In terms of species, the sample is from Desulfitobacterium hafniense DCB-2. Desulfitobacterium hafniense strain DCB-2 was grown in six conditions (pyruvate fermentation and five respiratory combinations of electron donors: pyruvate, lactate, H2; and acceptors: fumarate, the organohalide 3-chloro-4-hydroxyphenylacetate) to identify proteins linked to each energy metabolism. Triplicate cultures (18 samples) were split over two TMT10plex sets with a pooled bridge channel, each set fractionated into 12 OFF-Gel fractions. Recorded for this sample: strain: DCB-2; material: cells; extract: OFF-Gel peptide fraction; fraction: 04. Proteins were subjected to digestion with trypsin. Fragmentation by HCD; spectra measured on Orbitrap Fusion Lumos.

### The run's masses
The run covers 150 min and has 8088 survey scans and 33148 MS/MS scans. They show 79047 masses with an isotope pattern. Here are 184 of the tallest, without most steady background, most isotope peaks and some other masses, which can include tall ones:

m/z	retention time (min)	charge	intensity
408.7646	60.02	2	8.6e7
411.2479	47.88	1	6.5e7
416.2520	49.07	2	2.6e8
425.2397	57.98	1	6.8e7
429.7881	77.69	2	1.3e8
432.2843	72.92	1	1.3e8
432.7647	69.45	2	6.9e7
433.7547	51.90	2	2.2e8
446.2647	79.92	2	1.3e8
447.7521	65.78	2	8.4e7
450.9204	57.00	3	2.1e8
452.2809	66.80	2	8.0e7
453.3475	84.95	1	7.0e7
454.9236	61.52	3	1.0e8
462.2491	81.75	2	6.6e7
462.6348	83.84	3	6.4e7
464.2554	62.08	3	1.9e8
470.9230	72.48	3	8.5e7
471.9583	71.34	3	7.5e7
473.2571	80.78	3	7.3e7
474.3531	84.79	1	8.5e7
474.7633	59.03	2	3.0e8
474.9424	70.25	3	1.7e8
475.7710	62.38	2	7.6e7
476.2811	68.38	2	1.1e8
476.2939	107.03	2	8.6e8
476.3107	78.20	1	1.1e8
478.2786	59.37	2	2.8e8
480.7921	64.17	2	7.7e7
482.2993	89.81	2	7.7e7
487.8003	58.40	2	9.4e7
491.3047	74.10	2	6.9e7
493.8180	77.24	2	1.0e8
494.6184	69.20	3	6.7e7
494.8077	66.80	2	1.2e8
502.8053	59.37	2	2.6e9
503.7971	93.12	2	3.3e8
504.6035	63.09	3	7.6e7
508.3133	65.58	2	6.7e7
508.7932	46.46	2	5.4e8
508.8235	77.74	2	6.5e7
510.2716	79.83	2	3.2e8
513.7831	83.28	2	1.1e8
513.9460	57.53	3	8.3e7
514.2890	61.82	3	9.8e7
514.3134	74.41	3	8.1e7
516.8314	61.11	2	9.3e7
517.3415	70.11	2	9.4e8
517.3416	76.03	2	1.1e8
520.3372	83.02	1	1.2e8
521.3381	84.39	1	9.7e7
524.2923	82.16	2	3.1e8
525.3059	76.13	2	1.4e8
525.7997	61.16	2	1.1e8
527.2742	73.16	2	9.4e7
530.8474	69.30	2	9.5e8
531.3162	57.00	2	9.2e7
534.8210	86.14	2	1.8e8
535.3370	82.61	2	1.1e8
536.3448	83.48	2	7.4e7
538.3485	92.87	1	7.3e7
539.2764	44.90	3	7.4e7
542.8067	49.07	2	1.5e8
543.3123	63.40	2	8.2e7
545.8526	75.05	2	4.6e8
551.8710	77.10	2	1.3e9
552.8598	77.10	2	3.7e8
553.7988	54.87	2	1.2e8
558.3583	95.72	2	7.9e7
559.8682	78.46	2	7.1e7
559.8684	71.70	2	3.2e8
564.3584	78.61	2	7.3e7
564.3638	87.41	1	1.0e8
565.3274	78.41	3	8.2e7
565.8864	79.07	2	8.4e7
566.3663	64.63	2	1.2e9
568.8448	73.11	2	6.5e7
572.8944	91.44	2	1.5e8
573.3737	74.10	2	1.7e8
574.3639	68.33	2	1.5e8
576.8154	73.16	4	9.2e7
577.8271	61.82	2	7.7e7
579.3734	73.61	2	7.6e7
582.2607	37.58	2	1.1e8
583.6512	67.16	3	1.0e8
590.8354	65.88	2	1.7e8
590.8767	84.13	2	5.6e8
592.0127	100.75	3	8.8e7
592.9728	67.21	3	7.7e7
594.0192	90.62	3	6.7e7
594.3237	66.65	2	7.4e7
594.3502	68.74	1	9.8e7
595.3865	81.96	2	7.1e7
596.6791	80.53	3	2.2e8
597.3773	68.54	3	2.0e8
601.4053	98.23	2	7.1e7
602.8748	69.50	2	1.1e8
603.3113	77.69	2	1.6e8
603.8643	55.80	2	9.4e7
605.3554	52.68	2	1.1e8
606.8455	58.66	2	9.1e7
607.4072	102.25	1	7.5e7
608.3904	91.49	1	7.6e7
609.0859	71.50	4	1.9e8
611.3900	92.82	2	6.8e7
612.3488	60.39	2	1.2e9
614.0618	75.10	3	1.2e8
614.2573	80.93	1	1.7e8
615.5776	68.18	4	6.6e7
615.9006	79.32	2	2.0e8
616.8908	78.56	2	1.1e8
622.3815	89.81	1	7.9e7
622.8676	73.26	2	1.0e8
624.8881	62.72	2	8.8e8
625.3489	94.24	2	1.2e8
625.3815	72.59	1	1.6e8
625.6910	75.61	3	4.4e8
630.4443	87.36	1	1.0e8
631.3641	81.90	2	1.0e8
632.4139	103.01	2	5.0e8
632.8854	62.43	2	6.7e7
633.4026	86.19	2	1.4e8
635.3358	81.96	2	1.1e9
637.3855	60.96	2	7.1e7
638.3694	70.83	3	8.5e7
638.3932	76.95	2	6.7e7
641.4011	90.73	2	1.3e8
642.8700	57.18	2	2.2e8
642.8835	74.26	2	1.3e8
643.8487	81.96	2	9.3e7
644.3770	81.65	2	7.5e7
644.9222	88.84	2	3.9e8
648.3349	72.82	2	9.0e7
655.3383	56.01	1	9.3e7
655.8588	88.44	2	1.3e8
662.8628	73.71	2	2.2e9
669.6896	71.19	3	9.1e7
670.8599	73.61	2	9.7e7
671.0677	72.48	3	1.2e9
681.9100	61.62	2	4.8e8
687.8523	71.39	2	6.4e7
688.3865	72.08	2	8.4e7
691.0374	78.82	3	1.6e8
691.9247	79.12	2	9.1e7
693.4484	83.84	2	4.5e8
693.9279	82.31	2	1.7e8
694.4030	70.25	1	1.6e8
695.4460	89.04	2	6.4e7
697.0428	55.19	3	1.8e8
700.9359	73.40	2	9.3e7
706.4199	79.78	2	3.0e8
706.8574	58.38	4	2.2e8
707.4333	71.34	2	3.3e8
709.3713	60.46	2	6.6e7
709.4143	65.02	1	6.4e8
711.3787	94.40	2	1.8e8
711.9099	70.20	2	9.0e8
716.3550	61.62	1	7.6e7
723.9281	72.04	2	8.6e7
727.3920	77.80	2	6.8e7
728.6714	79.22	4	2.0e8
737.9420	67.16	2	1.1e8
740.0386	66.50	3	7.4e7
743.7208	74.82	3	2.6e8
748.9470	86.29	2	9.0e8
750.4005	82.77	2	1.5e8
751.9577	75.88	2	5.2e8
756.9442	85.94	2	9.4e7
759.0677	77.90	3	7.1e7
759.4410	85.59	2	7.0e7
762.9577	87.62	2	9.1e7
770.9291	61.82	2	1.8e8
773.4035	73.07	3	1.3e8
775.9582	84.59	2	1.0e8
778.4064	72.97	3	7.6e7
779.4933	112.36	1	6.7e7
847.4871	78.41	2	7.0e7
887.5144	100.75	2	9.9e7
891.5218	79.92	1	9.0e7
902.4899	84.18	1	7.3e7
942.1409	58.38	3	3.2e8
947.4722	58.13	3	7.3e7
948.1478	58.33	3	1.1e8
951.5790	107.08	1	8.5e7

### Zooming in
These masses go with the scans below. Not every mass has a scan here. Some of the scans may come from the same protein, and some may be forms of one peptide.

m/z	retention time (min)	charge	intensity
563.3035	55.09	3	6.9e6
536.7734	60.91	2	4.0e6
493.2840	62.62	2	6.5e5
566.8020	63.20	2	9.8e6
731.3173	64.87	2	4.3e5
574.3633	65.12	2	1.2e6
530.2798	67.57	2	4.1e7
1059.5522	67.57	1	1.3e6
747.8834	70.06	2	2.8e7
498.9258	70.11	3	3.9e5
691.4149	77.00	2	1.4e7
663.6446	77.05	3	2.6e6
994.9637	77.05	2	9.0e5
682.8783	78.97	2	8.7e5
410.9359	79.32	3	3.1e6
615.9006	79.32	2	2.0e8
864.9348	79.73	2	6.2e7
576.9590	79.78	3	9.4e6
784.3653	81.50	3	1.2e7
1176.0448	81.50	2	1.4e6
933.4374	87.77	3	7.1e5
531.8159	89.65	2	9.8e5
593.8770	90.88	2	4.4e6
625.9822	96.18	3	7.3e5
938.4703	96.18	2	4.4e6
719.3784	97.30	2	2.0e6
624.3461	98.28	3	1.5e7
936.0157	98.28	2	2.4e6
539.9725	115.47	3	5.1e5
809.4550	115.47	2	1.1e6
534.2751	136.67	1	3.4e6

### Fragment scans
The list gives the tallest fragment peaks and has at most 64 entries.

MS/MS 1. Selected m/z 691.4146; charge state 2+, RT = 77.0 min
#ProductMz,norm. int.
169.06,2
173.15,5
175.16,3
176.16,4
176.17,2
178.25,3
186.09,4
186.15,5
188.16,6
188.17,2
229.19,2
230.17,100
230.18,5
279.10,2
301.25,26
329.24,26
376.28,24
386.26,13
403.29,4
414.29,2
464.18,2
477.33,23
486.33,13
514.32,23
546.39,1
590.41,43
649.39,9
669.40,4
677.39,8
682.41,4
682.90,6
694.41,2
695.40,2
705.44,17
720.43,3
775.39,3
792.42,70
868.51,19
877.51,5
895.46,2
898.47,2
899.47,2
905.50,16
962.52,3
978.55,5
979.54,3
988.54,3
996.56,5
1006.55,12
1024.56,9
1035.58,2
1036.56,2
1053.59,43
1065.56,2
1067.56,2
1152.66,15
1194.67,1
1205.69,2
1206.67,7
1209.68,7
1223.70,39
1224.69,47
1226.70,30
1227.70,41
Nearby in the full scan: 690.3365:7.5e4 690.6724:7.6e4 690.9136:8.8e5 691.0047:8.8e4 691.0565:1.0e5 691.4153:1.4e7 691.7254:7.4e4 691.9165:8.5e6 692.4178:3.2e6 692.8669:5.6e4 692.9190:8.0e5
Leading candidate: [TMT6plex]-VGQYDLTK[TMT6plex], 99%
Labelled peaks: [(186.09, "int(GQ)"), (230.17, "whole tag"), (279.10, "int(YD)"), (301.25, "a_1"), (329.24, "b_1"), (376.28, "y_1"), (386.26, "b_2"), (464.18, "int(GQYD)"), (477.33, "y_2"), (486.33, "a_3"), (514.32, "b_3"), (590.41, "y_3"), (649.39, "a_4"), (677.39, "b_4"), (682.41, "prec-H2O^2"), (682.90, "prec-NH3^2"), (705.44, "y_4"), (775.39, "b_5-NH3"), (792.42, "b_5"), (868.51, "y_5"), (877.51, "a_6"), (905.50, "b_6"), (978.55, "y_6-H2O"), (979.54, "y_6-NH3"), (988.54, "b_7-H2O"), (996.56, "y_6"), (1006.55, "b_7"), (1035.58, "y_7-H2O"), (1036.56, "y_7-NH3"), (1053.59, "y_7")]

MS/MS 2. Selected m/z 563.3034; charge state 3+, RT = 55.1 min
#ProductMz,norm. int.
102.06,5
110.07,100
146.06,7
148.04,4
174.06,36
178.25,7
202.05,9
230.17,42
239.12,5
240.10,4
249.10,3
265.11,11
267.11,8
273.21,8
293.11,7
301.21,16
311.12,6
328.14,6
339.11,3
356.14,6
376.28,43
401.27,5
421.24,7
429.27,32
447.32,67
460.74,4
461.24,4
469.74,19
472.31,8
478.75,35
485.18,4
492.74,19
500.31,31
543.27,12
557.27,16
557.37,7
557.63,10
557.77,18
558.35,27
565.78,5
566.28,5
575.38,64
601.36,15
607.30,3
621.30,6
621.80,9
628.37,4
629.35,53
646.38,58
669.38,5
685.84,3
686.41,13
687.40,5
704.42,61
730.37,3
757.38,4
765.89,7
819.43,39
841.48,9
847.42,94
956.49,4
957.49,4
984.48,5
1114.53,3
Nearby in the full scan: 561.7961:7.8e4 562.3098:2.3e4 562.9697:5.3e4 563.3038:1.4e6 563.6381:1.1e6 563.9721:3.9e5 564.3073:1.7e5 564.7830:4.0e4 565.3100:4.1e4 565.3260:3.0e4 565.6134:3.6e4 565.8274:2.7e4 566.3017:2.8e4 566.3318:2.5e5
Leading candidate: no reliable match

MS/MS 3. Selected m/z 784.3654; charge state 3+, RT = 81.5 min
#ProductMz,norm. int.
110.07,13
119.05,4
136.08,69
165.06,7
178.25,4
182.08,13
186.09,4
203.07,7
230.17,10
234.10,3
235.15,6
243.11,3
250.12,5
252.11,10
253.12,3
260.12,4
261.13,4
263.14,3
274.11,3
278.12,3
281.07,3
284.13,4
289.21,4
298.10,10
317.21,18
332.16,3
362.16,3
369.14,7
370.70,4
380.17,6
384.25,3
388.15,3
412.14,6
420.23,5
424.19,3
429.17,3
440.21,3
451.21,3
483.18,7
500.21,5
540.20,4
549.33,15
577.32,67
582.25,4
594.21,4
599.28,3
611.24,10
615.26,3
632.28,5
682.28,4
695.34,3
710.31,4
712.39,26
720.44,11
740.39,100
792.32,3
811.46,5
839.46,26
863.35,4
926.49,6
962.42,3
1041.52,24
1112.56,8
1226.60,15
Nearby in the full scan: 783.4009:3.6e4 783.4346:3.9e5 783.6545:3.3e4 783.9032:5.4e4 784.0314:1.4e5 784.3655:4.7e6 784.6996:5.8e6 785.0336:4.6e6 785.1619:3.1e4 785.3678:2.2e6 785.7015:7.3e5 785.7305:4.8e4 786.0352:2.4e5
Leading candidate: [TMT6plex]-SPYYVSDANYVAC[Carbamidomethyl]HNQAY, 99%
Labelled peaks: [(110.07, "Imm-H"), (136.08, "Imm-Y"), (182.08, "y_1"), (186.09, "int(AN)"), (203.07, "int(SD)"), (230.17, "whole tag"), (235.15, "int(YV-CO)"), (243.11, "int(NQ)"), (250.12, "int(NY-CO)"), (252.11, "int(HN)"), (253.12, "y_2"), (261.13, "int(PY)"), (263.14, "int(YV)"), (274.11, "int(SDA)"), (278.12, "int(NY)"), (289.21, "a_1"), (298.10, "int(C[Carbamidomethyl]H)"), (317.21, "b_1"), (369.14, "int(AC[Carbamidomethyl]H)"), (380.17, "int(HNQ)"), (388.15, "y_6-NH3^2"), (412.14, "int(C[Carbamidomethyl]HN)"), (424.19, "int(PYY)"), (451.21, "int(HNQA)"), (483.18, "int(AC[Carbamidomethyl]HN)"), (540.20, "int(C[Carbamidomethyl]HNQ)"), (549.33, "a_3"), (577.32, "b_3"), (615.26, "y_5-NH3"), (632.28, "y_5"), (712.39, "a_4"), (740.39, "b_4"), (792.32, "y_6"), (811.46, "a_5"), (839.46, "b_5"), (863.35, "y_7"), (926.49, "b_6"), (962.42, "y_8"), (1041.52, "b_7"), (1112.56, "b_8"), (1226.60, "b_9")]

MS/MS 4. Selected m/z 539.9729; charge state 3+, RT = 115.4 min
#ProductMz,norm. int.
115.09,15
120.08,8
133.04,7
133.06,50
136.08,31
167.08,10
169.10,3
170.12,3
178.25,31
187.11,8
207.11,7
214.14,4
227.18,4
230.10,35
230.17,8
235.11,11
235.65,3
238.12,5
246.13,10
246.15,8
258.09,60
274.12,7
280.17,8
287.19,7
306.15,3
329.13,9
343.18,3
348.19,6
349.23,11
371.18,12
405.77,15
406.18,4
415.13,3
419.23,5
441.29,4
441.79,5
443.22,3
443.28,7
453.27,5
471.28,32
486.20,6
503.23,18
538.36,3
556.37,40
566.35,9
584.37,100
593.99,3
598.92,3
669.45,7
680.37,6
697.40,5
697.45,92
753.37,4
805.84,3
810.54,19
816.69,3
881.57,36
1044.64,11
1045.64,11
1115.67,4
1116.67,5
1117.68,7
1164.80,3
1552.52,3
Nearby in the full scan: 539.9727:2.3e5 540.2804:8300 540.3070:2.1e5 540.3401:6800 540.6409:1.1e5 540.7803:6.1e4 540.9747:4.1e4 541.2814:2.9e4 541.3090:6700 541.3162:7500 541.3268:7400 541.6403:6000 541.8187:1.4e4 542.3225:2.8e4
Leading candidate: [TMT6plex]-GPSIIIAYAPC[Carbamidomethyl]IN, 99%
Labelled peaks: [(133.04, "Imm-C(cam)"), (133.06, "y_1"), (136.08, "Imm-Y"), (169.10, "int(AP)"), (207.11, "int(AY-CO)"), (227.18, "int(II)"), (230.10, "int(PC[Carbamidomethyl]-CO)"), (230.17, "whole tag"), (235.11, "int(AY)"), (246.13, "int(C[Carbamidomethyl]I-CO)"), (246.15, "y_2"), (258.09, "int(PC[Carbamidomethyl])"), (274.12, "int(C[Carbamidomethyl]I)"), (287.19, "b_1"), (306.15, "int(AYA)"), (329.13, "int(APC[Carbamidomethyl])"), (348.19, "int(IAY)"), (371.18, "int(PC[Carbamidomethyl]I)"), (406.18, "y_3"), (419.23, "int(IAYA)"), (443.28, "a_3"), (453.27, "b_3-H2O"), (471.28, "b_3"), (486.20, "y_4-NH3"), (503.23, "y_4"), (556.37, "a_4"), (566.35, "b_4-H2O"), (584.37, "b_4"), (669.45, "a_5"), (697.45, "b_5"), (810.54, "b_6"), (881.57, "b_7"), (1044.64, "b_8"), (1045.64, "b_8+i"), (1115.67, "b_9"), (1116.67, "b_9+i")]

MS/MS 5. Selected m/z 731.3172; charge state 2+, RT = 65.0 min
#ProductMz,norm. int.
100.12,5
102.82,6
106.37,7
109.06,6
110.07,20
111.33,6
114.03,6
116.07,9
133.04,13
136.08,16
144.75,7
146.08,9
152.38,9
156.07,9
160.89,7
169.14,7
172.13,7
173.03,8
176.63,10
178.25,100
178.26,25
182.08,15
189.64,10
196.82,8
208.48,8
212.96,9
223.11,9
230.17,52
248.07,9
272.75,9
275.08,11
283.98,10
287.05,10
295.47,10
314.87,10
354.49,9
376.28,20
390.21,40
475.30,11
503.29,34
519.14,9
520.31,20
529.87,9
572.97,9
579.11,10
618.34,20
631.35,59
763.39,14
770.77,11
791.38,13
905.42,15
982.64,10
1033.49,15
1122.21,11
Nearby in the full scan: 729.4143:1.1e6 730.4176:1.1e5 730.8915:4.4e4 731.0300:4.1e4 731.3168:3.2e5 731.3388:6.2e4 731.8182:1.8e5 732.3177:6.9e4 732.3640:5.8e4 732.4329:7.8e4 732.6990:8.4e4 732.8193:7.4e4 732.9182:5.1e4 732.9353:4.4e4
Leading candidate: [TMT6plex]-C[Carbamidomethyl]IQC[Carbamidomethyl]NQC[Carbamidomethyl]SY, 99%
Labelled peaks: [(133.04, "Imm-C(cam)"), (136.08, "Imm-Y"), (182.08, "y_1"), (230.17, "whole tag"), (390.21, "b_1"), (475.30, "a_2"), (503.29, "b_2"), (631.35, "b_3"), (763.39, "a_4"), (791.38, "b_4"), (905.42, "b_5"), (1033.49, "b_6")]

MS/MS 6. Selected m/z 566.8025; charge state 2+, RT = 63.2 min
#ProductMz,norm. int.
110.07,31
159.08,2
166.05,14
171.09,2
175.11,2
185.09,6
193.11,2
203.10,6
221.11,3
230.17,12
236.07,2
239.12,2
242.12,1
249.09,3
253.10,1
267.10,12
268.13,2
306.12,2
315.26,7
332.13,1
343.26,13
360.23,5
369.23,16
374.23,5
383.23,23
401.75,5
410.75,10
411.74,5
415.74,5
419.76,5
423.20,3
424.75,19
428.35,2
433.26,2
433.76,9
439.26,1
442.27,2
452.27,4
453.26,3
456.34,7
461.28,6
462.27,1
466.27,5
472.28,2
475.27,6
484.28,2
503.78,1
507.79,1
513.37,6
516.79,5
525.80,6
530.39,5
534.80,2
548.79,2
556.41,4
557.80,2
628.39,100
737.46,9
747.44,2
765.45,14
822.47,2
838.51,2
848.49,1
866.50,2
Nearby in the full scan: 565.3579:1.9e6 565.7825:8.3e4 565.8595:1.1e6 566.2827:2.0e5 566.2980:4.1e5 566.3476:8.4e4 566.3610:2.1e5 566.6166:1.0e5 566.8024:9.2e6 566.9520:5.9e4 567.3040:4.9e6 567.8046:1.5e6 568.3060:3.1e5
Leading candidate: [TMT6plex]-IIGDHTTM[Oxidation], 99%
Labelled peaks: [(110.07, "Imm-H"), (166.05, "y_1"), (203.10, "y_2-CH4SO"), (221.11, "int(HT-H2O)"), (230.17, "whole tag"), (239.12, "int(HT)"), (249.09, "y_2-H2O"), (253.10, "int(DH)"), (267.10, "y_2"), (315.26, "a_1"), (343.26, "b_1"), (374.23, "b_5-H2O^2"), (383.23, "b_5^2"), (423.20, "int(IGDH)"), (424.75, "b_6-H2O^2"), (428.35, "a_2"), (433.76, "b_6^2"), (456.34, "b_2"), (475.27, "b_7-H2O^2"), (484.28, "b_7^2"), (513.37, "b_3"), (534.80, "prec-CH4SO^2"), (557.80, "prec-H2O^2"), (628.39, "b_4"), (737.46, "a_5"), (747.44, "b_5-H2O"), (765.45, "b_5"), (838.51, "a_6"), (848.49, "b_6-H2O"), (866.50, "b_6")]

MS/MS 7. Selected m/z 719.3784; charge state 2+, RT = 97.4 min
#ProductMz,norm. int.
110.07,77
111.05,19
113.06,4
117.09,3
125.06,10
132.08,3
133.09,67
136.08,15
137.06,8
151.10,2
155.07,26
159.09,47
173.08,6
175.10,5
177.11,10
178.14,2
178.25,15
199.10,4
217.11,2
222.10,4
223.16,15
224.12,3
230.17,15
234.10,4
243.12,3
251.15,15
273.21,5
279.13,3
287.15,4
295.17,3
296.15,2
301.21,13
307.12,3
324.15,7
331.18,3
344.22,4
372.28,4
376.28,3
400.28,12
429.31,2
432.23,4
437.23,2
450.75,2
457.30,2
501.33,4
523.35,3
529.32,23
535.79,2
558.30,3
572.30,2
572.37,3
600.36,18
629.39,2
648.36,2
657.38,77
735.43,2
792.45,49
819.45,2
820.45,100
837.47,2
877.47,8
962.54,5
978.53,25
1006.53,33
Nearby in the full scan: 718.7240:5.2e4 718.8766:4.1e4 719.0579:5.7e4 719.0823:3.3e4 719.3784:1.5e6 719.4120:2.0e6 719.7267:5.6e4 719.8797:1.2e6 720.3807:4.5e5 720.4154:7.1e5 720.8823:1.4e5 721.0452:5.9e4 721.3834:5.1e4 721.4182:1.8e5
Leading candidate: [TMT6plex]-AVEAGYWHLY, 99%
Labelled peaks: [(110.07, "Imm-H"), (136.08, "Imm-Y"), (159.09, "Imm-W"), (223.16, "int(HL-CO)"), (230.17, "whole tag"), (251.15, "int(HL)"), (273.21, "a_1"), (295.17, "y_2"), (296.15, "int(WH-CO)"), (301.21, "b_1"), (324.15, "int(WH)"), (372.28, "a_2"), (400.28, "b_2"), (432.23, "y_3"), (437.23, "int(WHL)"), (501.33, "a_3"), (529.32, "b_3"), (572.30, "b_8^2"), (572.37, "a_4"), (600.36, "b_4"), (629.39, "a_5"), (657.38, "b_5"), (792.45, "a_6"), (820.45, "b_6"), (978.53, "a_7"), (1006.53, "b_7")]

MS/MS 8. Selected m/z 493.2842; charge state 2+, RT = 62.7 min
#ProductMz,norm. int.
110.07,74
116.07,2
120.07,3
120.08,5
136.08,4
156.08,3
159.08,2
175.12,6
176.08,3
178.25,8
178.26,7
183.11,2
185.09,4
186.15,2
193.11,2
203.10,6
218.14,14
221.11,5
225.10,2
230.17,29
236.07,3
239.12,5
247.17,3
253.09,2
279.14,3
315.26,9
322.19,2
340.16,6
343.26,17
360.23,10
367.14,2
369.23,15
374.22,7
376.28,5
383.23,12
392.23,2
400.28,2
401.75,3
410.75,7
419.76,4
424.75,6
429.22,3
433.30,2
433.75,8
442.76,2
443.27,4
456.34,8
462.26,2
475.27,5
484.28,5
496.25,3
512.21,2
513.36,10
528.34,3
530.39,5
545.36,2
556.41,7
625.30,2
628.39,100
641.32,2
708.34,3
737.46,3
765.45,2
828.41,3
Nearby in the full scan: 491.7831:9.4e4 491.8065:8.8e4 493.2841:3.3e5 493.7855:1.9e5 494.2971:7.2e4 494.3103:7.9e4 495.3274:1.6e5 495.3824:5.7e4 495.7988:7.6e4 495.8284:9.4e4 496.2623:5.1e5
Relative to scan 6, the neutral mass is about 147.04 Da lighter. The peaks in common include that scan's b_1, b_2, b_3, b_4, b_5, b_5^2 and b_6^2. Moved by the same mass: scan 6's y_2 to 120.07 (y_1 here).
Leading candidate: [TMT6plex]-IIGDHTT, 98%
Labelled peaks: [(110.07, "Imm-H"), (120.07, "y_1"), (203.10, "y_2-H2O"), (221.11, "y_2"), (225.10, "int(DH-CO)"), (230.17, "whole tag"), (239.12, "int(HT)"), (253.09, "int(DH)"), (315.26, "a_1"), (340.16, "y_3-H2O"), (343.26, "b_1"), (374.22, "b_5-H2O^2"), (383.23, "b_5^2"), (424.75, "b_6-H2O^2"), (433.75, "b_6^2"), (456.34, "b_2"), (484.28, "prec-H2O^2"), (512.21, "y_5-H2O"), (513.36, "b_3"), (625.30, "y_6-H2O"), (628.39, "b_4"), (737.46, "a_5"), (765.45, "b_5")]

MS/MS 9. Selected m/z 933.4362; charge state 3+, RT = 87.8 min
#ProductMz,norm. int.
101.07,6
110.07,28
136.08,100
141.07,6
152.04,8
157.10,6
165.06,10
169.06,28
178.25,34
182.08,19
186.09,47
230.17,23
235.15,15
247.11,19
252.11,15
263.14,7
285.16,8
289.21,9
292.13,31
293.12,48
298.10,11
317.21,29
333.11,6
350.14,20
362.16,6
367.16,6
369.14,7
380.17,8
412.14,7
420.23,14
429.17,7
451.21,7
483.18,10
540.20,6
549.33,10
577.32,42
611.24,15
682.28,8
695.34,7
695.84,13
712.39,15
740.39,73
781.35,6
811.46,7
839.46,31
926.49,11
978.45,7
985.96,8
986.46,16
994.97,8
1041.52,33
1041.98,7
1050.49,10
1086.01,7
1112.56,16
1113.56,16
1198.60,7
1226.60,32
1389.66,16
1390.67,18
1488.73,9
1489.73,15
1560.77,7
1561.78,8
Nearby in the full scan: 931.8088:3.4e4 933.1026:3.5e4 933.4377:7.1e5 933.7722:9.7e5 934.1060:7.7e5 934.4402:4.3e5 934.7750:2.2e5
Against scan 3, this peptide measures about 447.21 Da heavier. Recurring here: that scan's b_3, b_4, b_5, b_6, b_7, b_8, b_9 and y_1.
Leading candidate: [TMT6plex]-SPYYVSDANYVAC[Carbamidomethyl]HNQAYVGQY, 99%
Labelled peaks: [(101.07, "Imm-Q"), (110.07, "Imm-H"), (136.08, "Imm-Y"), (157.10, "int(VG)"), (182.08, "y_1"), (186.09, "int(AN)"), (230.17, "whole tag"), (235.15, "int(YV-CO)"), (252.11, "int(HN)"), (263.14, "int(YV)"), (285.16, "int(VGQ)"), (289.21, "a_1"), (292.13, "y_2-H2O"), (293.12, "y_2-NH3"), (298.10, "int(C[Carbamidomethyl]H)"), (317.21, "b_1"), (350.14, "y_3-NH3"), (367.16, "y_3"), (369.14, "int(AC[Carbamidomethyl]H)"), (380.17, "int(HNQ)"), (412.14, "int(C[Carbamidomethyl]HN)"), (451.21, "int(HNQA)"), (483.18, "int(AC[Carbamidomethyl]HN)"), (540.20, "int(C[Carbamidomethyl]HNQ)"), (549.33, "a_3"), (577.32, "b_3"), (712.39, "a_4"), (740.39, "b_4"), (811.46, "a_5"), (839.46, "b_5"), (926.49, "b_6"), (985.96, "b_15^2"), (986.46, "b_15^2+i"), (1041.52, "b_7"), (1112.56, "b_8"), (1113.56, "b_8+i"), (1198.60, "a_9"), (1226.60, "b_9"), (1389.66, "b_10"), (1390.67, "b_10+i"), (1488.73, "b_11"), (1489.73, "b_11+i")]

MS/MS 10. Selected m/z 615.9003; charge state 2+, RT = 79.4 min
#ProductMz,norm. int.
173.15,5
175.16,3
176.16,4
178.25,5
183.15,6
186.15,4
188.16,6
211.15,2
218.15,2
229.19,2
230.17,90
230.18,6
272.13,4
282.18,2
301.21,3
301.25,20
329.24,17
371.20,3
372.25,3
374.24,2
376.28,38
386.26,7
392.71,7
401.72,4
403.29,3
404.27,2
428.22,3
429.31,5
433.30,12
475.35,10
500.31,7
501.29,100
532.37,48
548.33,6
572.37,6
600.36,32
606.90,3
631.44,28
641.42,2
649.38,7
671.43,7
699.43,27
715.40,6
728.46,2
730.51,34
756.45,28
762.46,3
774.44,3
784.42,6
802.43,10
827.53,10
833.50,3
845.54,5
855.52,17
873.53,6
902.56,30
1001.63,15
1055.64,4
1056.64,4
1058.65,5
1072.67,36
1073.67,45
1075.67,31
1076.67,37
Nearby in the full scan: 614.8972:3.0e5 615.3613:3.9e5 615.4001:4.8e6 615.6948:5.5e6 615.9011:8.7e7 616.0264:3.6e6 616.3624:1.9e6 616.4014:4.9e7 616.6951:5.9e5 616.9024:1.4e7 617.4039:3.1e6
Leading candidate: [TMT6plex]-VGDVVGVK[TMT6plex], 99%
Labelled peaks: [(230.17, "whole tag"), (272.13, "int(GDV)"), (301.25, "a_1"), (329.24, "b_1"), (371.20, "int(GDVV)"), (376.28, "y_1"), (386.26, "b_2"), (475.35, "y_2"), (501.29, "b_3"), (532.37, "y_3"), (572.37, "a_4"), (600.36, "b_4"), (606.90, "prec-H2O^2"), (631.44, "y_4"), (671.43, "a_5"), (699.43, "b_5"), (728.46, "a_6"), (730.51, "y_5"), (756.45, "b_6"), (827.53, "y_6-H2O"), (845.54, "y_6"), (855.52, "b_7"), (902.56, "y_7")]

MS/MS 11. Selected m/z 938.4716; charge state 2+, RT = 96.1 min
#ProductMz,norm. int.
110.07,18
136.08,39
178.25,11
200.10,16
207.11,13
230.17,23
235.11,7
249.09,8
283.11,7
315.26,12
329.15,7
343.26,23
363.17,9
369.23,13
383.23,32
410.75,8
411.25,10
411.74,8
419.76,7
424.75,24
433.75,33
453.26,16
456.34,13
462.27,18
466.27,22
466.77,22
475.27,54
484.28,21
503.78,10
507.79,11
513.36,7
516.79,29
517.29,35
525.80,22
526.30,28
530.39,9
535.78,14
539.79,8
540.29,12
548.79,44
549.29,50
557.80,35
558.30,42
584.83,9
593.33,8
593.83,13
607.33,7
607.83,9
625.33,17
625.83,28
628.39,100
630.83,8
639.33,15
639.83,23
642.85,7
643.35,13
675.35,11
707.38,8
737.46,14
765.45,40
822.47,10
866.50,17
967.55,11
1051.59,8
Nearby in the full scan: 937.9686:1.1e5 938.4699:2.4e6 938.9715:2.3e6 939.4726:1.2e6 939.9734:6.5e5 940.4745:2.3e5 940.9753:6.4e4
Against scan 6, the neutral mass is about 743.34 Da heavier. Recurring here: that scan's b_1, b_2, b_3, b_4, b_5, b_6 and b_7^2.
Leading candidate: [TMT6plex]-IIGDHTTM[Oxidation]YAQAYF, 99%
Labelled peaks: [(110.07, "Imm-H"), (136.08, "Imm-Y"), (230.17, "whole tag"), (315.26, "a_1"), (329.15, "y_2"), (343.26, "b_1"), (363.17, "int(YAQ)"), (456.34, "b_2"), (475.27, "b_7-H2O^2"), (484.28, "b_7^2"), (513.36, "b_3"), (548.79, "b_8-H2O^2"), (549.29, "b_8-H2O^2+i"), (557.80, "b_8^2"), (558.30, "b_8^2+i"), (628.39, "b_4"), (639.33, "b_9^2"), (639.83, "b_9^2+i"), (737.46, "a_5"), (765.45, "b_5"), (866.50, "b_6"), (967.55, "b_7")]

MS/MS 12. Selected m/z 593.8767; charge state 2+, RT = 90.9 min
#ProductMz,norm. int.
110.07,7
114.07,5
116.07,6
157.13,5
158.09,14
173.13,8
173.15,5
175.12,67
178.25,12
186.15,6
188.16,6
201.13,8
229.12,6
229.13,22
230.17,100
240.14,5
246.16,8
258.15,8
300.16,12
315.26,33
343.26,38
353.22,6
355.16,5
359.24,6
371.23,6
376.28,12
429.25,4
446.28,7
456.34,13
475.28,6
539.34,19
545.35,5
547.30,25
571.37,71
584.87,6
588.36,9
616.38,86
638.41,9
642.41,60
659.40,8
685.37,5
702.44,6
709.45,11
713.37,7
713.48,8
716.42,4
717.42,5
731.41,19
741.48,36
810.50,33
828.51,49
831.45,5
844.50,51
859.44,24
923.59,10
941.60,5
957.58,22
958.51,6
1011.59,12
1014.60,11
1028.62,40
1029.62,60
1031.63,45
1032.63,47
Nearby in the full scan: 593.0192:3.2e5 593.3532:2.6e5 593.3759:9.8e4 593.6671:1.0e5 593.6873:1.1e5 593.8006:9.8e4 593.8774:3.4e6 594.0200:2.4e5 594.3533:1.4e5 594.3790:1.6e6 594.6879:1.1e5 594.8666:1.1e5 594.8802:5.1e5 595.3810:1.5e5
Leading candidate: [TMT6plex]-IIDAVSIAR, 99%
Labelled peaks: [(158.09, "y_1-NH3"), (173.13, "int(SI-CO)"), (175.12, "y_1"), (201.13, "int(SI)"), (229.12, "int(ID)"), (229.13, "y_2-NH3"), (230.17, "whole tag"), (240.14, "int(AVS-H2O)"), (246.16, "y_2"), (258.15, "int(AVS)"), (300.16, "int(IDA)"), (315.26, "a_1"), (343.26, "b_1"), (359.24, "y_3"), (371.23, "int(AVSI)"), (429.25, "y_4-NH3"), (446.28, "y_4"), (456.34, "b_2"), (545.35, "y_5"), (571.37, "b_3"), (584.87, "prec-H2O^2"), (616.38, "y_6"), (642.41, "b_4"), (713.48, "a_5"), (731.41, "y_7"), (741.48, "b_5"), (810.50, "b_6-H2O"), (828.51, "b_6"), (844.50, "y_8"), (923.59, "b_7-H2O"), (941.60, "b_7")]

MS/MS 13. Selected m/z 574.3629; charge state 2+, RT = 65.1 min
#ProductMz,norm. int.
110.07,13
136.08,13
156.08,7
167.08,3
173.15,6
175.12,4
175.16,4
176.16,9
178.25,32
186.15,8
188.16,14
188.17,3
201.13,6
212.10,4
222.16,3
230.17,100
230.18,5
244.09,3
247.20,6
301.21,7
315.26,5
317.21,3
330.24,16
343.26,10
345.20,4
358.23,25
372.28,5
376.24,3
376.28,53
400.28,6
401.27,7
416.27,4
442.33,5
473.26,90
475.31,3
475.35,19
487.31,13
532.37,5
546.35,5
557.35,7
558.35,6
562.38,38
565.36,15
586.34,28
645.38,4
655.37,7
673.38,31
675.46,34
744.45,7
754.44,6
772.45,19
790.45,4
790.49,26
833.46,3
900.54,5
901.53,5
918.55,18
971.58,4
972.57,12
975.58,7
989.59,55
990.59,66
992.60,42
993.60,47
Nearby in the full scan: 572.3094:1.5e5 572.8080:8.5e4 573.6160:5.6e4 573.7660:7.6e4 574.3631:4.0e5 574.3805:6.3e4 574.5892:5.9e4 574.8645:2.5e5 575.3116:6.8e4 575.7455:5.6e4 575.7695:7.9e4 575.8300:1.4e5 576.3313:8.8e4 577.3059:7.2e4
Leading candidate: [TMT6plex]-GADLSVK[TMT6plex], 60%; [TMT6plex]-GADSLVK[TMT6plex], 5%
Labelled peaks (first sequence): [(230.17, "whole tag"), (330.24, "a_2"), (358.23, "b_2"), (376.28, "y_1"), (473.26, "b_3"), (475.35, "y_2"), (558.35, "a_4"), (562.38, "y_3"), (565.36, "prec-H2O^2"), (586.34, "b_4"), (645.38, "a_5"), (655.37, "b_5-H2O"), (673.38, "b_5"), (675.46, "y_4"), (744.45, "a_6"), (754.44, "b_6-H2O"), (772.45, "b_6"), (790.49, "y_5")]

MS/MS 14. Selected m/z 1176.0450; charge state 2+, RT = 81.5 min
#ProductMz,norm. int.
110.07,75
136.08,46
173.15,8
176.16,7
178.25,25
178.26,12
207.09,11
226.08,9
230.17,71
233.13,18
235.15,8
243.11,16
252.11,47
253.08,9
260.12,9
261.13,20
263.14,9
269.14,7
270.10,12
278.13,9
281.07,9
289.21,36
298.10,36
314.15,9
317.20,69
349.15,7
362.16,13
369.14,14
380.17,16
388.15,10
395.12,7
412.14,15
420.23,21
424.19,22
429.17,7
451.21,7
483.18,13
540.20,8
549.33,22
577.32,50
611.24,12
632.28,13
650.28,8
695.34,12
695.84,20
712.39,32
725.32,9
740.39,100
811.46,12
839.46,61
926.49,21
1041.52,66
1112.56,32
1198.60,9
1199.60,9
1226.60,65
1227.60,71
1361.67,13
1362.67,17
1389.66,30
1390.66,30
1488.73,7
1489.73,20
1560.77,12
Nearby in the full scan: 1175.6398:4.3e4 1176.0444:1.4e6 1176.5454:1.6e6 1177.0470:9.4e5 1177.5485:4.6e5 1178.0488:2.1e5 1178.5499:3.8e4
Same neutral mass as scan 3, in a different charge state and at about the same time. Recurring here: that scan's b_3, b_4, b_5, b_6, b_7, b_8, b_9 and y_5.
Leading candidate: [TMT6plex]-SPYYVSDANYVAC[Carbamidomethyl]HNQAY, 99%
Labelled peaks: [(110.07, "Imm-H"), (136.08, "Imm-Y"), (230.17, "whole tag"), (233.13, "int(PY-CO)"), (235.15, "int(YV-CO)"), (243.11, "int(NQ)"), (252.11, "int(HN)"), (261.13, "int(PY)"), (263.14, "int(YV)"), (270.10, "int(C[Carbamidomethyl]H-CO)"), (289.21, "a_1"), (298.10, "int(C[Carbamidomethyl]H)"), (314.15, "int(NQA)"), (317.20, "b_1"), (349.15, "int(ANY)"), (369.14, "int(AC[Carbamidomethyl]H)"), (380.17, "int(HNQ)"), (388.15, "int(SDAN)"), (412.14, "int(C[Carbamidomethyl]HN)"), (424.19, "int(PYY)"), (451.21, "int(HNQA)"), (483.18, "int(AC[Carbamidomethyl]HN)"), (540.20, "int(C[Carbamidomethyl]HNQ)"), (549.33, "a_3"), (577.32, "b_3"), (632.28, "y_5"), (712.39, "a_4"), (725.32, "int(PYYVSD)"), (740.39, "b_4"), (811.46, "a_5"), (839.46, "b_5"), (926.49, "b_6"), (1041.52, "b_7"), (1112.56, "b_8"), (1198.60, "a_9"), (1199.60, "a_9+i"), (1226.60, "b_9"), (1227.60, "b_9+i"), (1361.67, "a_10"), (1362.67, "a_10+i"), (1389.66, "b_10"), (1390.66, "b_10+i"), (1488.73, "b_11")]

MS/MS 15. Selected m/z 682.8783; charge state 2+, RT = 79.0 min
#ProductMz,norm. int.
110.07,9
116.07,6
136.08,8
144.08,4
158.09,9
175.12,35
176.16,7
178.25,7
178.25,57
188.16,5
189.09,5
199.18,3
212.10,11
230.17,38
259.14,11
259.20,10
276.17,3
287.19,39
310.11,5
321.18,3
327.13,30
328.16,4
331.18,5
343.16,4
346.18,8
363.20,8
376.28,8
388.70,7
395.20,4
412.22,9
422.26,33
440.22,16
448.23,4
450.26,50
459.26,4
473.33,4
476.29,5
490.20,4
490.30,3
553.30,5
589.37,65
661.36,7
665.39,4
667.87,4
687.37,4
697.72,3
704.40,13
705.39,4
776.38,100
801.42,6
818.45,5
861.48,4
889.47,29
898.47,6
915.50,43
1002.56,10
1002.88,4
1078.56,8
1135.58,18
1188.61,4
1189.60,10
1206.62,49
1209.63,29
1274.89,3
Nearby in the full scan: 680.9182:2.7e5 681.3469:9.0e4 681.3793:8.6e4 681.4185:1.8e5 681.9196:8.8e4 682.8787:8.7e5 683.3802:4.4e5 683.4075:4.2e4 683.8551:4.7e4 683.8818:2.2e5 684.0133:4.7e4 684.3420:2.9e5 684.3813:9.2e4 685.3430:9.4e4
Leading candidate: [TMT6plex]-GYPNDLLSTR, 99%
Labelled peaks: [(136.08, "Imm-Y"), (158.09, "y_1-NH3"), (175.12, "y_1"), (189.09, "int(ST)"), (212.10, "int(PN)"), (230.17, "whole tag"), (259.14, "y_2-NH3"), (259.20, "a_1"), (276.17, "y_2"), (287.19, "b_1"), (327.13, "int(PND)"), (343.16, "int(NDL)"), (346.18, "y_3-NH3"), (363.20, "y_3"), (422.26, "a_2"), (440.22, "int(PNDL)"), (450.26, "b_2"), (459.26, "y_4-NH3"), (476.29, "y_4"), (490.20, "int(YPND)"), (553.30, "int(PNDLL)"), (589.37, "y_5"), (661.36, "b_4"), (687.37, "y_6-NH3"), (704.40, "y_6"), (776.38, "b_5"), (801.42, "y_7-NH3"), (818.45, "y_7"), (861.48, "a_6"), (889.47, "b_6"), (898.47, "y_8-NH3"), (915.50, "y_8"), (1002.56, "b_7"), (1078.56, "y_9")]

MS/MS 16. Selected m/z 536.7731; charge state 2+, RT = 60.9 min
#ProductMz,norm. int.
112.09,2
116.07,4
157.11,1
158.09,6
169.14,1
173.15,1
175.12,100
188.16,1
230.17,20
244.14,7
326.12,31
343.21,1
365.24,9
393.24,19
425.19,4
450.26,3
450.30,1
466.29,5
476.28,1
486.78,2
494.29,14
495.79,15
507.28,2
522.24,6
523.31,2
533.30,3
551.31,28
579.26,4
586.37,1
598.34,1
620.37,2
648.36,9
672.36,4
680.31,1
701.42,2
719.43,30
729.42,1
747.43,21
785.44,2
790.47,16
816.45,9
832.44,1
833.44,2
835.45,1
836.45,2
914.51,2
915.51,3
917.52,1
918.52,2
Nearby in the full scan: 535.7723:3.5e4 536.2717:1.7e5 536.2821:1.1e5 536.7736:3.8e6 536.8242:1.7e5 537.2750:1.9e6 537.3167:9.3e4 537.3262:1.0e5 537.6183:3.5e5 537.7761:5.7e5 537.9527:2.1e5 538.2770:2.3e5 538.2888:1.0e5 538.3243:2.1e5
Leading candidate: [TMT6plex]-YTGPVC[Trioxidation]R, 90%
Labelled peaks: [(112.09, "Imm-R-NH3"), (157.11, "y_1-H2O"), (158.09, "y_1-NH3"), (175.12, "y_1"), (230.17, "whole tag"), (326.12, "y_2"), (365.24, "a_1"), (393.24, "b_1"), (425.19, "y_3"), (466.29, "a_2"), (476.28, "b_2-H2O"), (494.29, "b_2"), (522.24, "y_4"), (523.31, "a_3"), (533.30, "b_3-H2O"), (551.31, "b_3"), (579.26, "y_5"), (620.37, "a_4"), (648.36, "b_4"), (680.31, "y_6"), (719.43, "a_5"), (729.42, "b_5-H2O"), (747.43, "b_5")]

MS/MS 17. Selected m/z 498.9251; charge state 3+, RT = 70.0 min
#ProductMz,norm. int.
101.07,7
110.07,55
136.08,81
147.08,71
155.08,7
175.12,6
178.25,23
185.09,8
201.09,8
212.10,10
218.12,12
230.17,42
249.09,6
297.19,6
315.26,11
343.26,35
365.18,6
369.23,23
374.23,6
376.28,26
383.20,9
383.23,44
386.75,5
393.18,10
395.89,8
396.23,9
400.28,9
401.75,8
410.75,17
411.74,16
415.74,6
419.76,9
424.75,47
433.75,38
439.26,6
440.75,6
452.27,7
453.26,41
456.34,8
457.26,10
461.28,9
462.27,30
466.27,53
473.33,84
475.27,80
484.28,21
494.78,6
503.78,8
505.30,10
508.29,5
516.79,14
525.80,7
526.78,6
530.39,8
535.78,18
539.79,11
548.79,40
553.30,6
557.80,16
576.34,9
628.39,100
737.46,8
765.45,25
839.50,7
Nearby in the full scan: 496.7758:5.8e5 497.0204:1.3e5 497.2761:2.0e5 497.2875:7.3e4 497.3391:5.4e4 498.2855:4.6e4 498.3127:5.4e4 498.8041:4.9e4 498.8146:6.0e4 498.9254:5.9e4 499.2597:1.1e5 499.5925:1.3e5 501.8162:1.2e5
Against scan 6, the neutral mass is about 362.16 Da heavier. The peaks in common include scan 6's b_1, b_2, b_4, b_5, b_5^2, b_6^2 and b_7^2.
Leading candidate: [TMT6plex]-IIGDHTTM[Oxidation]YAQ, 99%
Labelled peaks: [(101.07, "Imm-Q"), (110.07, "Imm-H"), (136.08, "Imm-Y"), (147.08, "y_1"), (201.09, "y_2-NH3"), (218.12, "y_2"), (230.17, "whole tag"), (249.09, "int(TM[Oxidation])"), (315.26, "a_1"), (343.26, "b_1"), (374.23, "b_5-H2O^2"), (383.23, "b_5^2"), (424.75, "b_6-H2O^2"), (433.75, "b_6^2"), (456.34, "b_2"), (475.27, "b_7-H2O^2"), (484.28, "b_7^2"), (548.79, "b_8-H2O^2"), (557.80, "b_8^2"), (628.39, "b_4"), (737.46, "a_5"), (765.45, "b_5")]

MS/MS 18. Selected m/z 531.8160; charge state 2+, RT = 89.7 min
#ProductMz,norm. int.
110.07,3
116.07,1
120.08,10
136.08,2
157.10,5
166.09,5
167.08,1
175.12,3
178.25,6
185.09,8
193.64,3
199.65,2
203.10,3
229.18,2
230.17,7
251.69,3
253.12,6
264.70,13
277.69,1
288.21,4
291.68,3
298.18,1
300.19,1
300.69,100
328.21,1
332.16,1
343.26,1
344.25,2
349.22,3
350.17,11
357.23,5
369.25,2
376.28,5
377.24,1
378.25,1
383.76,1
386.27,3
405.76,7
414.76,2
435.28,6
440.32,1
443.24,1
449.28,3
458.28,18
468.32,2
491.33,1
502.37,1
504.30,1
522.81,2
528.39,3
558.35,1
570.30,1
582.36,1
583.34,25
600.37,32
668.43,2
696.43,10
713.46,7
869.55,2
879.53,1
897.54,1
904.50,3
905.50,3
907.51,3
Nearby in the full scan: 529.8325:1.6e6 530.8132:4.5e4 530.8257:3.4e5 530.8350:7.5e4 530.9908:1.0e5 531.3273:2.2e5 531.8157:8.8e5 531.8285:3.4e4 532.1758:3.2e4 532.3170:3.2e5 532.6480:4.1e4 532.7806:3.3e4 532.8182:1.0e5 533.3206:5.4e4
Leading candidate: [TMT6plex]-RVDIPSF, 98%
Labelled peaks: [(120.08, "Imm-F"), (166.09, "y_1"), (230.17, "whole tag"), (253.12, "y_2"), (298.18, "int(IPS)"), (332.16, "y_3-H2O"), (350.17, "y_3"), (357.23, "b_4^2"), (386.27, "b_1"), (405.76, "b_5^2"), (449.28, "b_6^2"), (468.32, "b_2-NH3"), (522.81, "prec-H2O^2"), (582.36, "b_3-H2O"), (583.34, "b_3-NH3"), (600.37, "b_3"), (696.43, "b_4-NH3"), (713.46, "b_4"), (869.55, "a_6"), (879.53, "b_6-H2O"), (897.54, "b_6")]

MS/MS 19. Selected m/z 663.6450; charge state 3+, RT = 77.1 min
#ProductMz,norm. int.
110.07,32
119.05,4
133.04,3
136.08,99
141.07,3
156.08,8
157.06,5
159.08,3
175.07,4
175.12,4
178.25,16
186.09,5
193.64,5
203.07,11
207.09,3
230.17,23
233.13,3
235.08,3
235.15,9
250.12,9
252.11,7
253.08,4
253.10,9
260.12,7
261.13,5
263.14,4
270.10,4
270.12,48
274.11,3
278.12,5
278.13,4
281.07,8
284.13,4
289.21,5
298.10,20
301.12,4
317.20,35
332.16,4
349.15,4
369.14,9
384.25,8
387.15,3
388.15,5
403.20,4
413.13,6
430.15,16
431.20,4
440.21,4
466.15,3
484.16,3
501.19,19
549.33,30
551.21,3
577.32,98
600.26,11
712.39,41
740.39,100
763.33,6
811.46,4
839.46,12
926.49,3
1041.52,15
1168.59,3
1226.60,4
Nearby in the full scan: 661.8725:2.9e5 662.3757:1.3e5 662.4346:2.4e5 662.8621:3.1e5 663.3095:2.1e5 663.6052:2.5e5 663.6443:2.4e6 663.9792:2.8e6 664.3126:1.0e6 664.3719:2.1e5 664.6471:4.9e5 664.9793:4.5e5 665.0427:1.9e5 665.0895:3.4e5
Compared with scan 3, this peptide measures about 362.16 Da lighter. Shared peaks include scan 3's b_1, b_3, b_4, b_5, b_6, b_7 and b_9. Shifted by that mass: that scan's y_5 to 270.12 (y_2 here), y_6 to 430.15 (y_3 here), y_7 to 501.19 (y_4 here), y_8 to 600.26 (y_5 here).
Leading candidate: [TMT6plex]-SPYYVSDANYVAC[Carbamidomethyl]HN, 99%
Labelled peaks: [(110.07, "Imm-H"), (133.04, "Imm-C(cam)"), (136.08, "Imm-Y"), (175.07, "int(SD-CO)"), (186.09, "int(AN)"), (203.07, "int(SD)"), (230.17, "whole tag"), (233.13, "int(PY-CO)"), (235.15, "int(YV-CO)"), (250.12, "int(NY-CO)"), (252.11, "y_2-H2O"), (253.10, "y_2-NH3"), (261.13, "int(PY)"), (263.14, "int(YV)"), (270.10, "int(C[Carbamidomethyl]H-CO)"), (270.12, "y_2"), (274.11, "int(SDA)"), (278.12, "int(NY)"), (289.21, "a_1"), (298.10, "int(C[Carbamidomethyl]H)"), (301.12, "int(DAN)"), (317.20, "b_1"), (349.15, "int(ANY)"), (369.14, "int(AC[Carbamidomethyl]H)"), (388.15, "int(SDAN)"), (413.13, "y_3-NH3"), (430.15, "y_3"), (484.16, "y_4-NH3"), (501.19, "y_4"), (549.33, "a_3"), (577.32, "b_3"), (600.26, "y_5"), (712.39, "a_4"), (740.39, "b_4"), (763.33, "y_6"), (811.46, "a_5"), (839.46, "b_5"), (926.49, "b_6"), (1041.52, "b_7"), (1226.60, "b_9")]

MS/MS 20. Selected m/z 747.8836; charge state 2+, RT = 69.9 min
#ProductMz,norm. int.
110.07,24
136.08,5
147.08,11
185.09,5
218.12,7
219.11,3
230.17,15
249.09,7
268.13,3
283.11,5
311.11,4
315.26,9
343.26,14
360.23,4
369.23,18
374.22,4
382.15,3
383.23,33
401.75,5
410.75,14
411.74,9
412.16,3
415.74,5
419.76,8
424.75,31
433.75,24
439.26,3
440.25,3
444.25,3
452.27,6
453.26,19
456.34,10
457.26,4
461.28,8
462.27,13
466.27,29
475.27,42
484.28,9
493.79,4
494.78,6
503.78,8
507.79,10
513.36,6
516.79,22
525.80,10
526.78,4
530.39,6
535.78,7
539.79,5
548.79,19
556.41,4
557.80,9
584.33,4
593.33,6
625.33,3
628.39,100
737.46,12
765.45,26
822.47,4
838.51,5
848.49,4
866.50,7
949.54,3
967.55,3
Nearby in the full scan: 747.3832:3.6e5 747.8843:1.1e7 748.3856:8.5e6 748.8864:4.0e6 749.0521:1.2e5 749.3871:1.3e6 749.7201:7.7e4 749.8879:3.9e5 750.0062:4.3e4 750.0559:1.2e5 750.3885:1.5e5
The same neutral mass as scan 17, at another charge and at about the same time. The peaks in common include that scan's b_4, b_5, b_5^2, b_6^2, b_7^2, b_8^2, y_1 and y_2.
Leading candidate: [TMT6plex]-IIGDHTTM[Oxidation]YAQ, 99%
Labelled peaks: [(110.07, "Imm-H"), (136.08, "Imm-Y"), (147.08, "y_1"), (218.12, "y_2"), (230.17, "whole tag"), (249.09, "int(TM[Oxidation])"), (283.11, "int(M[Oxidation]Y-CO)"), (311.11, "int(M[Oxidation]Y)"), (315.26, "a_1"), (343.26, "b_1"), (374.22, "b_5-H2O^2"), (382.15, "int(M[Oxidation]YA)"), (383.23, "b_5^2"), (412.16, "int(TM[Oxidation]Y)"), (424.75, "b_6-H2O^2"), (433.75, "b_6^2"), (456.34, "b_2"), (475.27, "b_7-H2O^2"), (484.28, "b_7^2"), (513.36, "b_3"), (548.79, "b_8-H2O^2"), (557.80, "b_8^2"), (628.39, "b_4"), (737.46, "a_5"), (765.45, "b_5"), (838.51, "a_6"), (848.49, "b_6-H2O"), (866.50, "b_6"), (949.54, "b_7-H2O"), (967.55, "b_7")]

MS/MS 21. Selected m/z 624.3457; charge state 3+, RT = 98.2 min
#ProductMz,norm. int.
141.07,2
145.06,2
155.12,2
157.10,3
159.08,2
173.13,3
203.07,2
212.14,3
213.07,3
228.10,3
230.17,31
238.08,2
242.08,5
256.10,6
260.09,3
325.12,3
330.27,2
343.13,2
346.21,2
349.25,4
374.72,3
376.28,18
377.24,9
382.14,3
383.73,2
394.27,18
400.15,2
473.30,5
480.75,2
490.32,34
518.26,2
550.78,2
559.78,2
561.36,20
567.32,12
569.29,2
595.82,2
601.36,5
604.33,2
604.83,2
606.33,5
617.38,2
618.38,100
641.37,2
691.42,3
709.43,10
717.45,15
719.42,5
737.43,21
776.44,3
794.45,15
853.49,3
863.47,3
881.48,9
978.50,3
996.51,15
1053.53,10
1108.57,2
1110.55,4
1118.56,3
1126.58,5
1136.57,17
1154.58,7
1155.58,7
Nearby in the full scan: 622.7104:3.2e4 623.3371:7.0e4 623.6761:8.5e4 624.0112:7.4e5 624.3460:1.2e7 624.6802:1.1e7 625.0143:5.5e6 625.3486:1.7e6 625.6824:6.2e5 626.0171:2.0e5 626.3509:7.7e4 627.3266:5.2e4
Leading candidate: [TMT6plex]-FW[Trp->Kynurenin]GLGSDGTVGANK[TMT6plex], 90%
Labelled peaks: [(141.07, "int(GT-H2O)"), (145.06, "int(GS)"), (157.10, "int(VG)"), (159.08, "int(GT)"), (203.07, "int(SD)"), (230.17, "whole tag"), (242.08, "int(GSD-H2O)"), (260.09, "int(GSD)"), (349.25, "a_1"), (376.28, "y_1"), (377.24, "b_1"), (473.30, "y_2-NH3"), (490.32, "y_2"), (561.36, "y_3"), (567.32, "b_2"), (601.36, "y_4-NH3"), (606.33, "b_3-H2O"), (618.38, "y_4"), (709.43, "a_4"), (717.45, "y_5"), (719.42, "b_4-H2O"), (737.43, "b_4"), (776.44, "b_5-H2O"), (794.45, "b_5"), (853.49, "a_6"), (863.47, "b_6-H2O"), (881.48, "b_6"), (978.50, "b_7-H2O"), (996.51, "b_7"), (1053.53, "b_8"), (1126.58, "a_9"), (1136.57, "b_9-H2O"), (1154.58, "b_9"), (1155.58, "b_9+i")]

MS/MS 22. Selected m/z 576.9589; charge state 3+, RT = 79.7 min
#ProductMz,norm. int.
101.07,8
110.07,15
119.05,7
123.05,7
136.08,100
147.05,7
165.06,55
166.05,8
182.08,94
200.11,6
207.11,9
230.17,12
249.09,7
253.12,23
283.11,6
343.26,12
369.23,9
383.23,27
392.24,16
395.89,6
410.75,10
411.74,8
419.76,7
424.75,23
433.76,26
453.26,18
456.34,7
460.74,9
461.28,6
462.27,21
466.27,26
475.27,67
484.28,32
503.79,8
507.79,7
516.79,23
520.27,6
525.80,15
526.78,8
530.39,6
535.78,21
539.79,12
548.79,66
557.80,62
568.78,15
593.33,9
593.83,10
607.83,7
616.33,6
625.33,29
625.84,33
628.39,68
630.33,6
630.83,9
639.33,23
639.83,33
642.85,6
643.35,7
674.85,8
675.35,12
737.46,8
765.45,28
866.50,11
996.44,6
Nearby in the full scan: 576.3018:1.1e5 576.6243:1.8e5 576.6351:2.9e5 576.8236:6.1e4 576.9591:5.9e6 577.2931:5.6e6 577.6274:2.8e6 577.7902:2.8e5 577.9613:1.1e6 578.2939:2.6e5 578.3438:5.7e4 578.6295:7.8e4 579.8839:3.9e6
Relative to scan 11, the neutral mass is about 147.07 Da lighter. Recurring here: scan 11's b_1, b_2, b_4, b_5, b_6, b_7^2, b_8^2 and b_9^2. Moved by the same mass: scan 11's y_2 to 182.08 (y_1 here).
Leading candidate: [TMT6plex]-IIGDHTTM[Oxidation]YAQAY, 99%
Labelled peaks: [(101.07, "Imm-Q"), (110.07, "Imm-H"), (136.08, "Imm-Y"), (182.08, "y_1"), (200.11, "int(AQ)"), (230.17, "whole tag"), (249.09, "int(TM[Oxidation])"), (253.12, "y_2"), (343.26, "b_1"), (383.23, "b_5^2"), (424.75, "b_6-H2O^2"), (433.76, "b_6^2"), (456.34, "b_2"), (475.27, "b_7-H2O^2"), (484.28, "b_7^2"), (548.79, "b_8-H2O^2"), (557.80, "b_8^2"), (628.39, "b_4"), (630.33, "b_9-H2O^2"), (630.83, "b_9-H2O^2+i"), (639.33, "b_9^2"), (639.83, "b_9^2+i"), (674.85, "b_10^2"), (675.35, "b_10^2+i"), (737.46, "a_5"), (765.45, "b_5"), (866.50, "b_6")]

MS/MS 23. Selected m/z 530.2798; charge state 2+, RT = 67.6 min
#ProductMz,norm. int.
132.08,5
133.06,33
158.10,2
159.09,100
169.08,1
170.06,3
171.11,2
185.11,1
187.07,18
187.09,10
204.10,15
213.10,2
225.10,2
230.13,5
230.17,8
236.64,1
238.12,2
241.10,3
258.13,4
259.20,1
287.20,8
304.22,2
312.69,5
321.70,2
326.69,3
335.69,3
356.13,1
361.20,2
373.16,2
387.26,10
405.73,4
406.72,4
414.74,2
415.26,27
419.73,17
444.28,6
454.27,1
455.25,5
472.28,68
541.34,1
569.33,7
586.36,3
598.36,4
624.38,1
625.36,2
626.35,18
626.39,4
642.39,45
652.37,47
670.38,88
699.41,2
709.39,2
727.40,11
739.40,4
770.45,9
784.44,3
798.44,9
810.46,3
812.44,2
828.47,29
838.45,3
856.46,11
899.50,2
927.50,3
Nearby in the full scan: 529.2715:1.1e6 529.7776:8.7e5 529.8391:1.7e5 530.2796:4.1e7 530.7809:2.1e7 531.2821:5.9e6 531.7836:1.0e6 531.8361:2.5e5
Leading candidate: [TMT6plex]-GQGPTWAN, 99%
Labelled peaks: [(133.06, "y_1"), (159.09, "Imm-W"), (187.07, "y_2-NH3"), (204.10, "y_2"), (230.13, "int(WA-CO)"), (230.17, "whole tag"), (258.13, "int(WA)"), (259.20, "a_1"), (287.20, "b_1"), (373.16, "y_3-NH3"), (387.26, "a_2"), (415.26, "b_2"), (444.28, "a_3"), (454.27, "b_3-H2O"), (455.25, "b_3-NH3"), (472.28, "b_3"), (541.34, "a_4"), (569.33, "b_4"), (642.39, "a_5"), (652.37, "b_5-H2O"), (670.38, "b_5"), (828.47, "a_6"), (838.45, "b_6-H2O"), (856.46, "b_6"), (899.50, "a_7"), (927.50, "b_7")]

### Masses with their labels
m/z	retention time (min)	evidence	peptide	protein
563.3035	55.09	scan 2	unassigned	-
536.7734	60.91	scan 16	[TMT6plex]-YTGPVC[Trioxidation]R	rpsD
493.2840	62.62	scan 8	[TMT6plex]-IIGDHTT	Pyruvate:ferredoxin oxidoreductase (B8FY18)
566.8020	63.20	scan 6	[TMT6plex]-IIGDHTTM[Oxidation]	Pyruvate:ferredoxin oxidoreductase (B8FY18)
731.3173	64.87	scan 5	[TMT6plex]-C[Carbamidomethyl]IQC[Carbamidomethyl]NQC[Carbamidomethyl]SY	Pyruvate:ferredoxin oxidoreductase (B8FY18)
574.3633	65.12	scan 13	[TMT6plex]-GADLSVK[TMT6plex] (uncertain)	-
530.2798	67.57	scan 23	[TMT6plex]-GQGPTWAN	Pyruvate:ferredoxin oxidoreductase (B8FY18)
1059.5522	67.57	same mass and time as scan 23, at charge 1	[TMT6plex]-GQGPTWAN	Pyruvate:ferredoxin oxidoreductase (B8FY18)
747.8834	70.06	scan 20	[TMT6plex]-IIGDHTTM[Oxidation]YAQ	Pyruvate:ferredoxin oxidoreductase (B8FY18)
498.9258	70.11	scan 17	[TMT6plex]-IIGDHTTM[Oxidation]YAQ	Pyruvate:ferredoxin oxidoreductase (B8FY18)
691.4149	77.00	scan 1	[TMT6plex]-VGQYDLTK[TMT6plex]	Pyruvate:ferredoxin oxidoreductase (B8FY18)
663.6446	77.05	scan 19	[TMT6plex]-SPYYVSDANYVAC[Carbamidomethyl]HN	Pyruvate:ferredoxin oxidoreductase (B8FY18)
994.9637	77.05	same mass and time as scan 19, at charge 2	[TMT6plex]-SPYYVSDANYVAC[Carbamidomethyl]HN	Pyruvate:ferredoxin oxidoreductase (B8FY18)
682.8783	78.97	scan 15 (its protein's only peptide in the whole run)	[TMT6plex]-GYPNDLLSTR	Cupin 2 conserved barrel domain protein (B8G124) (rests on one peptide)
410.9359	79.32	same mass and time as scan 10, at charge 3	[TMT6plex]-VGDVVGVK[TMT6plex]	rpsD
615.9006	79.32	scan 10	[TMT6plex]-VGDVVGVK[TMT6plex]	rpsD
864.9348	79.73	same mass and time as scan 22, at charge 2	[TMT6plex]-IIGDHTTM[Oxidation]YAQAY	Pyruvate:ferredoxin oxidoreductase (B8FY18)
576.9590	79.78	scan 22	[TMT6plex]-IIGDHTTM[Oxidation]YAQAY	Pyruvate:ferredoxin oxidoreductase (B8FY18)
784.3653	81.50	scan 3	[TMT6plex]-SPYYVSDANYVAC[Carbamidomethyl]HNQAY	Pyruvate:ferredoxin oxidoreductase (B8FY18)
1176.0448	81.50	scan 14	[TMT6plex]-SPYYVSDANYVAC[Carbamidomethyl]HNQAY	Pyruvate:ferredoxin oxidoreductase (B8FY18)
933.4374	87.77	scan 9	[TMT6plex]-SPYYVSDANYVAC[Carbamidomethyl]HNQAYVGQY	Pyruvate:ferredoxin oxidoreductase (B8FY18)
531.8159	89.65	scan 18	[TMT6plex]-RVDIPSF	rpsD
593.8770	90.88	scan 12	[TMT6plex]-IIDAVSIAR	Pyruvate:ferredoxin oxidoreductase (B8FY18)
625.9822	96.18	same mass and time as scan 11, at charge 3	[TMT6plex]-IIGDHTTM[Oxidation]YAQAYF	Pyruvate:ferredoxin oxidoreductase (B8FY18)
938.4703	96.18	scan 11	[TMT6plex]-IIGDHTTM[Oxidation]YAQAYF	Pyruvate:ferredoxin oxidoreductase (B8FY18)
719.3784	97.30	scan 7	[TMT6plex]-AVEAGYWHLY	Pyruvate:ferredoxin oxidoreductase (B8FY18)
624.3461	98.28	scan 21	[TMT6plex]-FW[Trp->Kynurenin]GLGSDGTVGANK[TMT6plex]	Pyruvate:ferredoxin oxidoreductase (B8FY18)
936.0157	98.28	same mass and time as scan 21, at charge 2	[TMT6plex]-FW[Trp->Kynurenin]GLGSDGTVGANK[TMT6plex]	Pyruvate:ferredoxin oxidoreductase (B8FY18)
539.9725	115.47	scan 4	[TMT6plex]-GPSIIIAYAPC[Carbamidomethyl]IN	Pyruvate:ferredoxin oxidoreductase (B8FY18)
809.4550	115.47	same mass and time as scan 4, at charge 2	[TMT6plex]-GPSIIIAYAPC[Carbamidomethyl]IN	Pyruvate:ferredoxin oxidoreductase (B8FY18)
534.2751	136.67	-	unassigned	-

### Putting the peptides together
- Scans 1, 3, 4, 5, 6, 7, 8, 9, 11, 12, 14, 17, 19, 20, 21, 22 and 23: 15 peptides of Pyruvate:ferredoxin oxidoreductase (Dhaf_0054, B8FY18). These scans cover residues 420-433, 438-451, 475-500, 540-548, 691-699, 861-868, 1065-1077 and 1094-1103 of its 1176 residues.
- Scans 10, 16 and 18: 3 peptides of Small ribosomal subunit protein uS4 (rpsD, B8G1Z3). These scans cover residues 4-10, 132-138 and 142-149 of its 208 residues.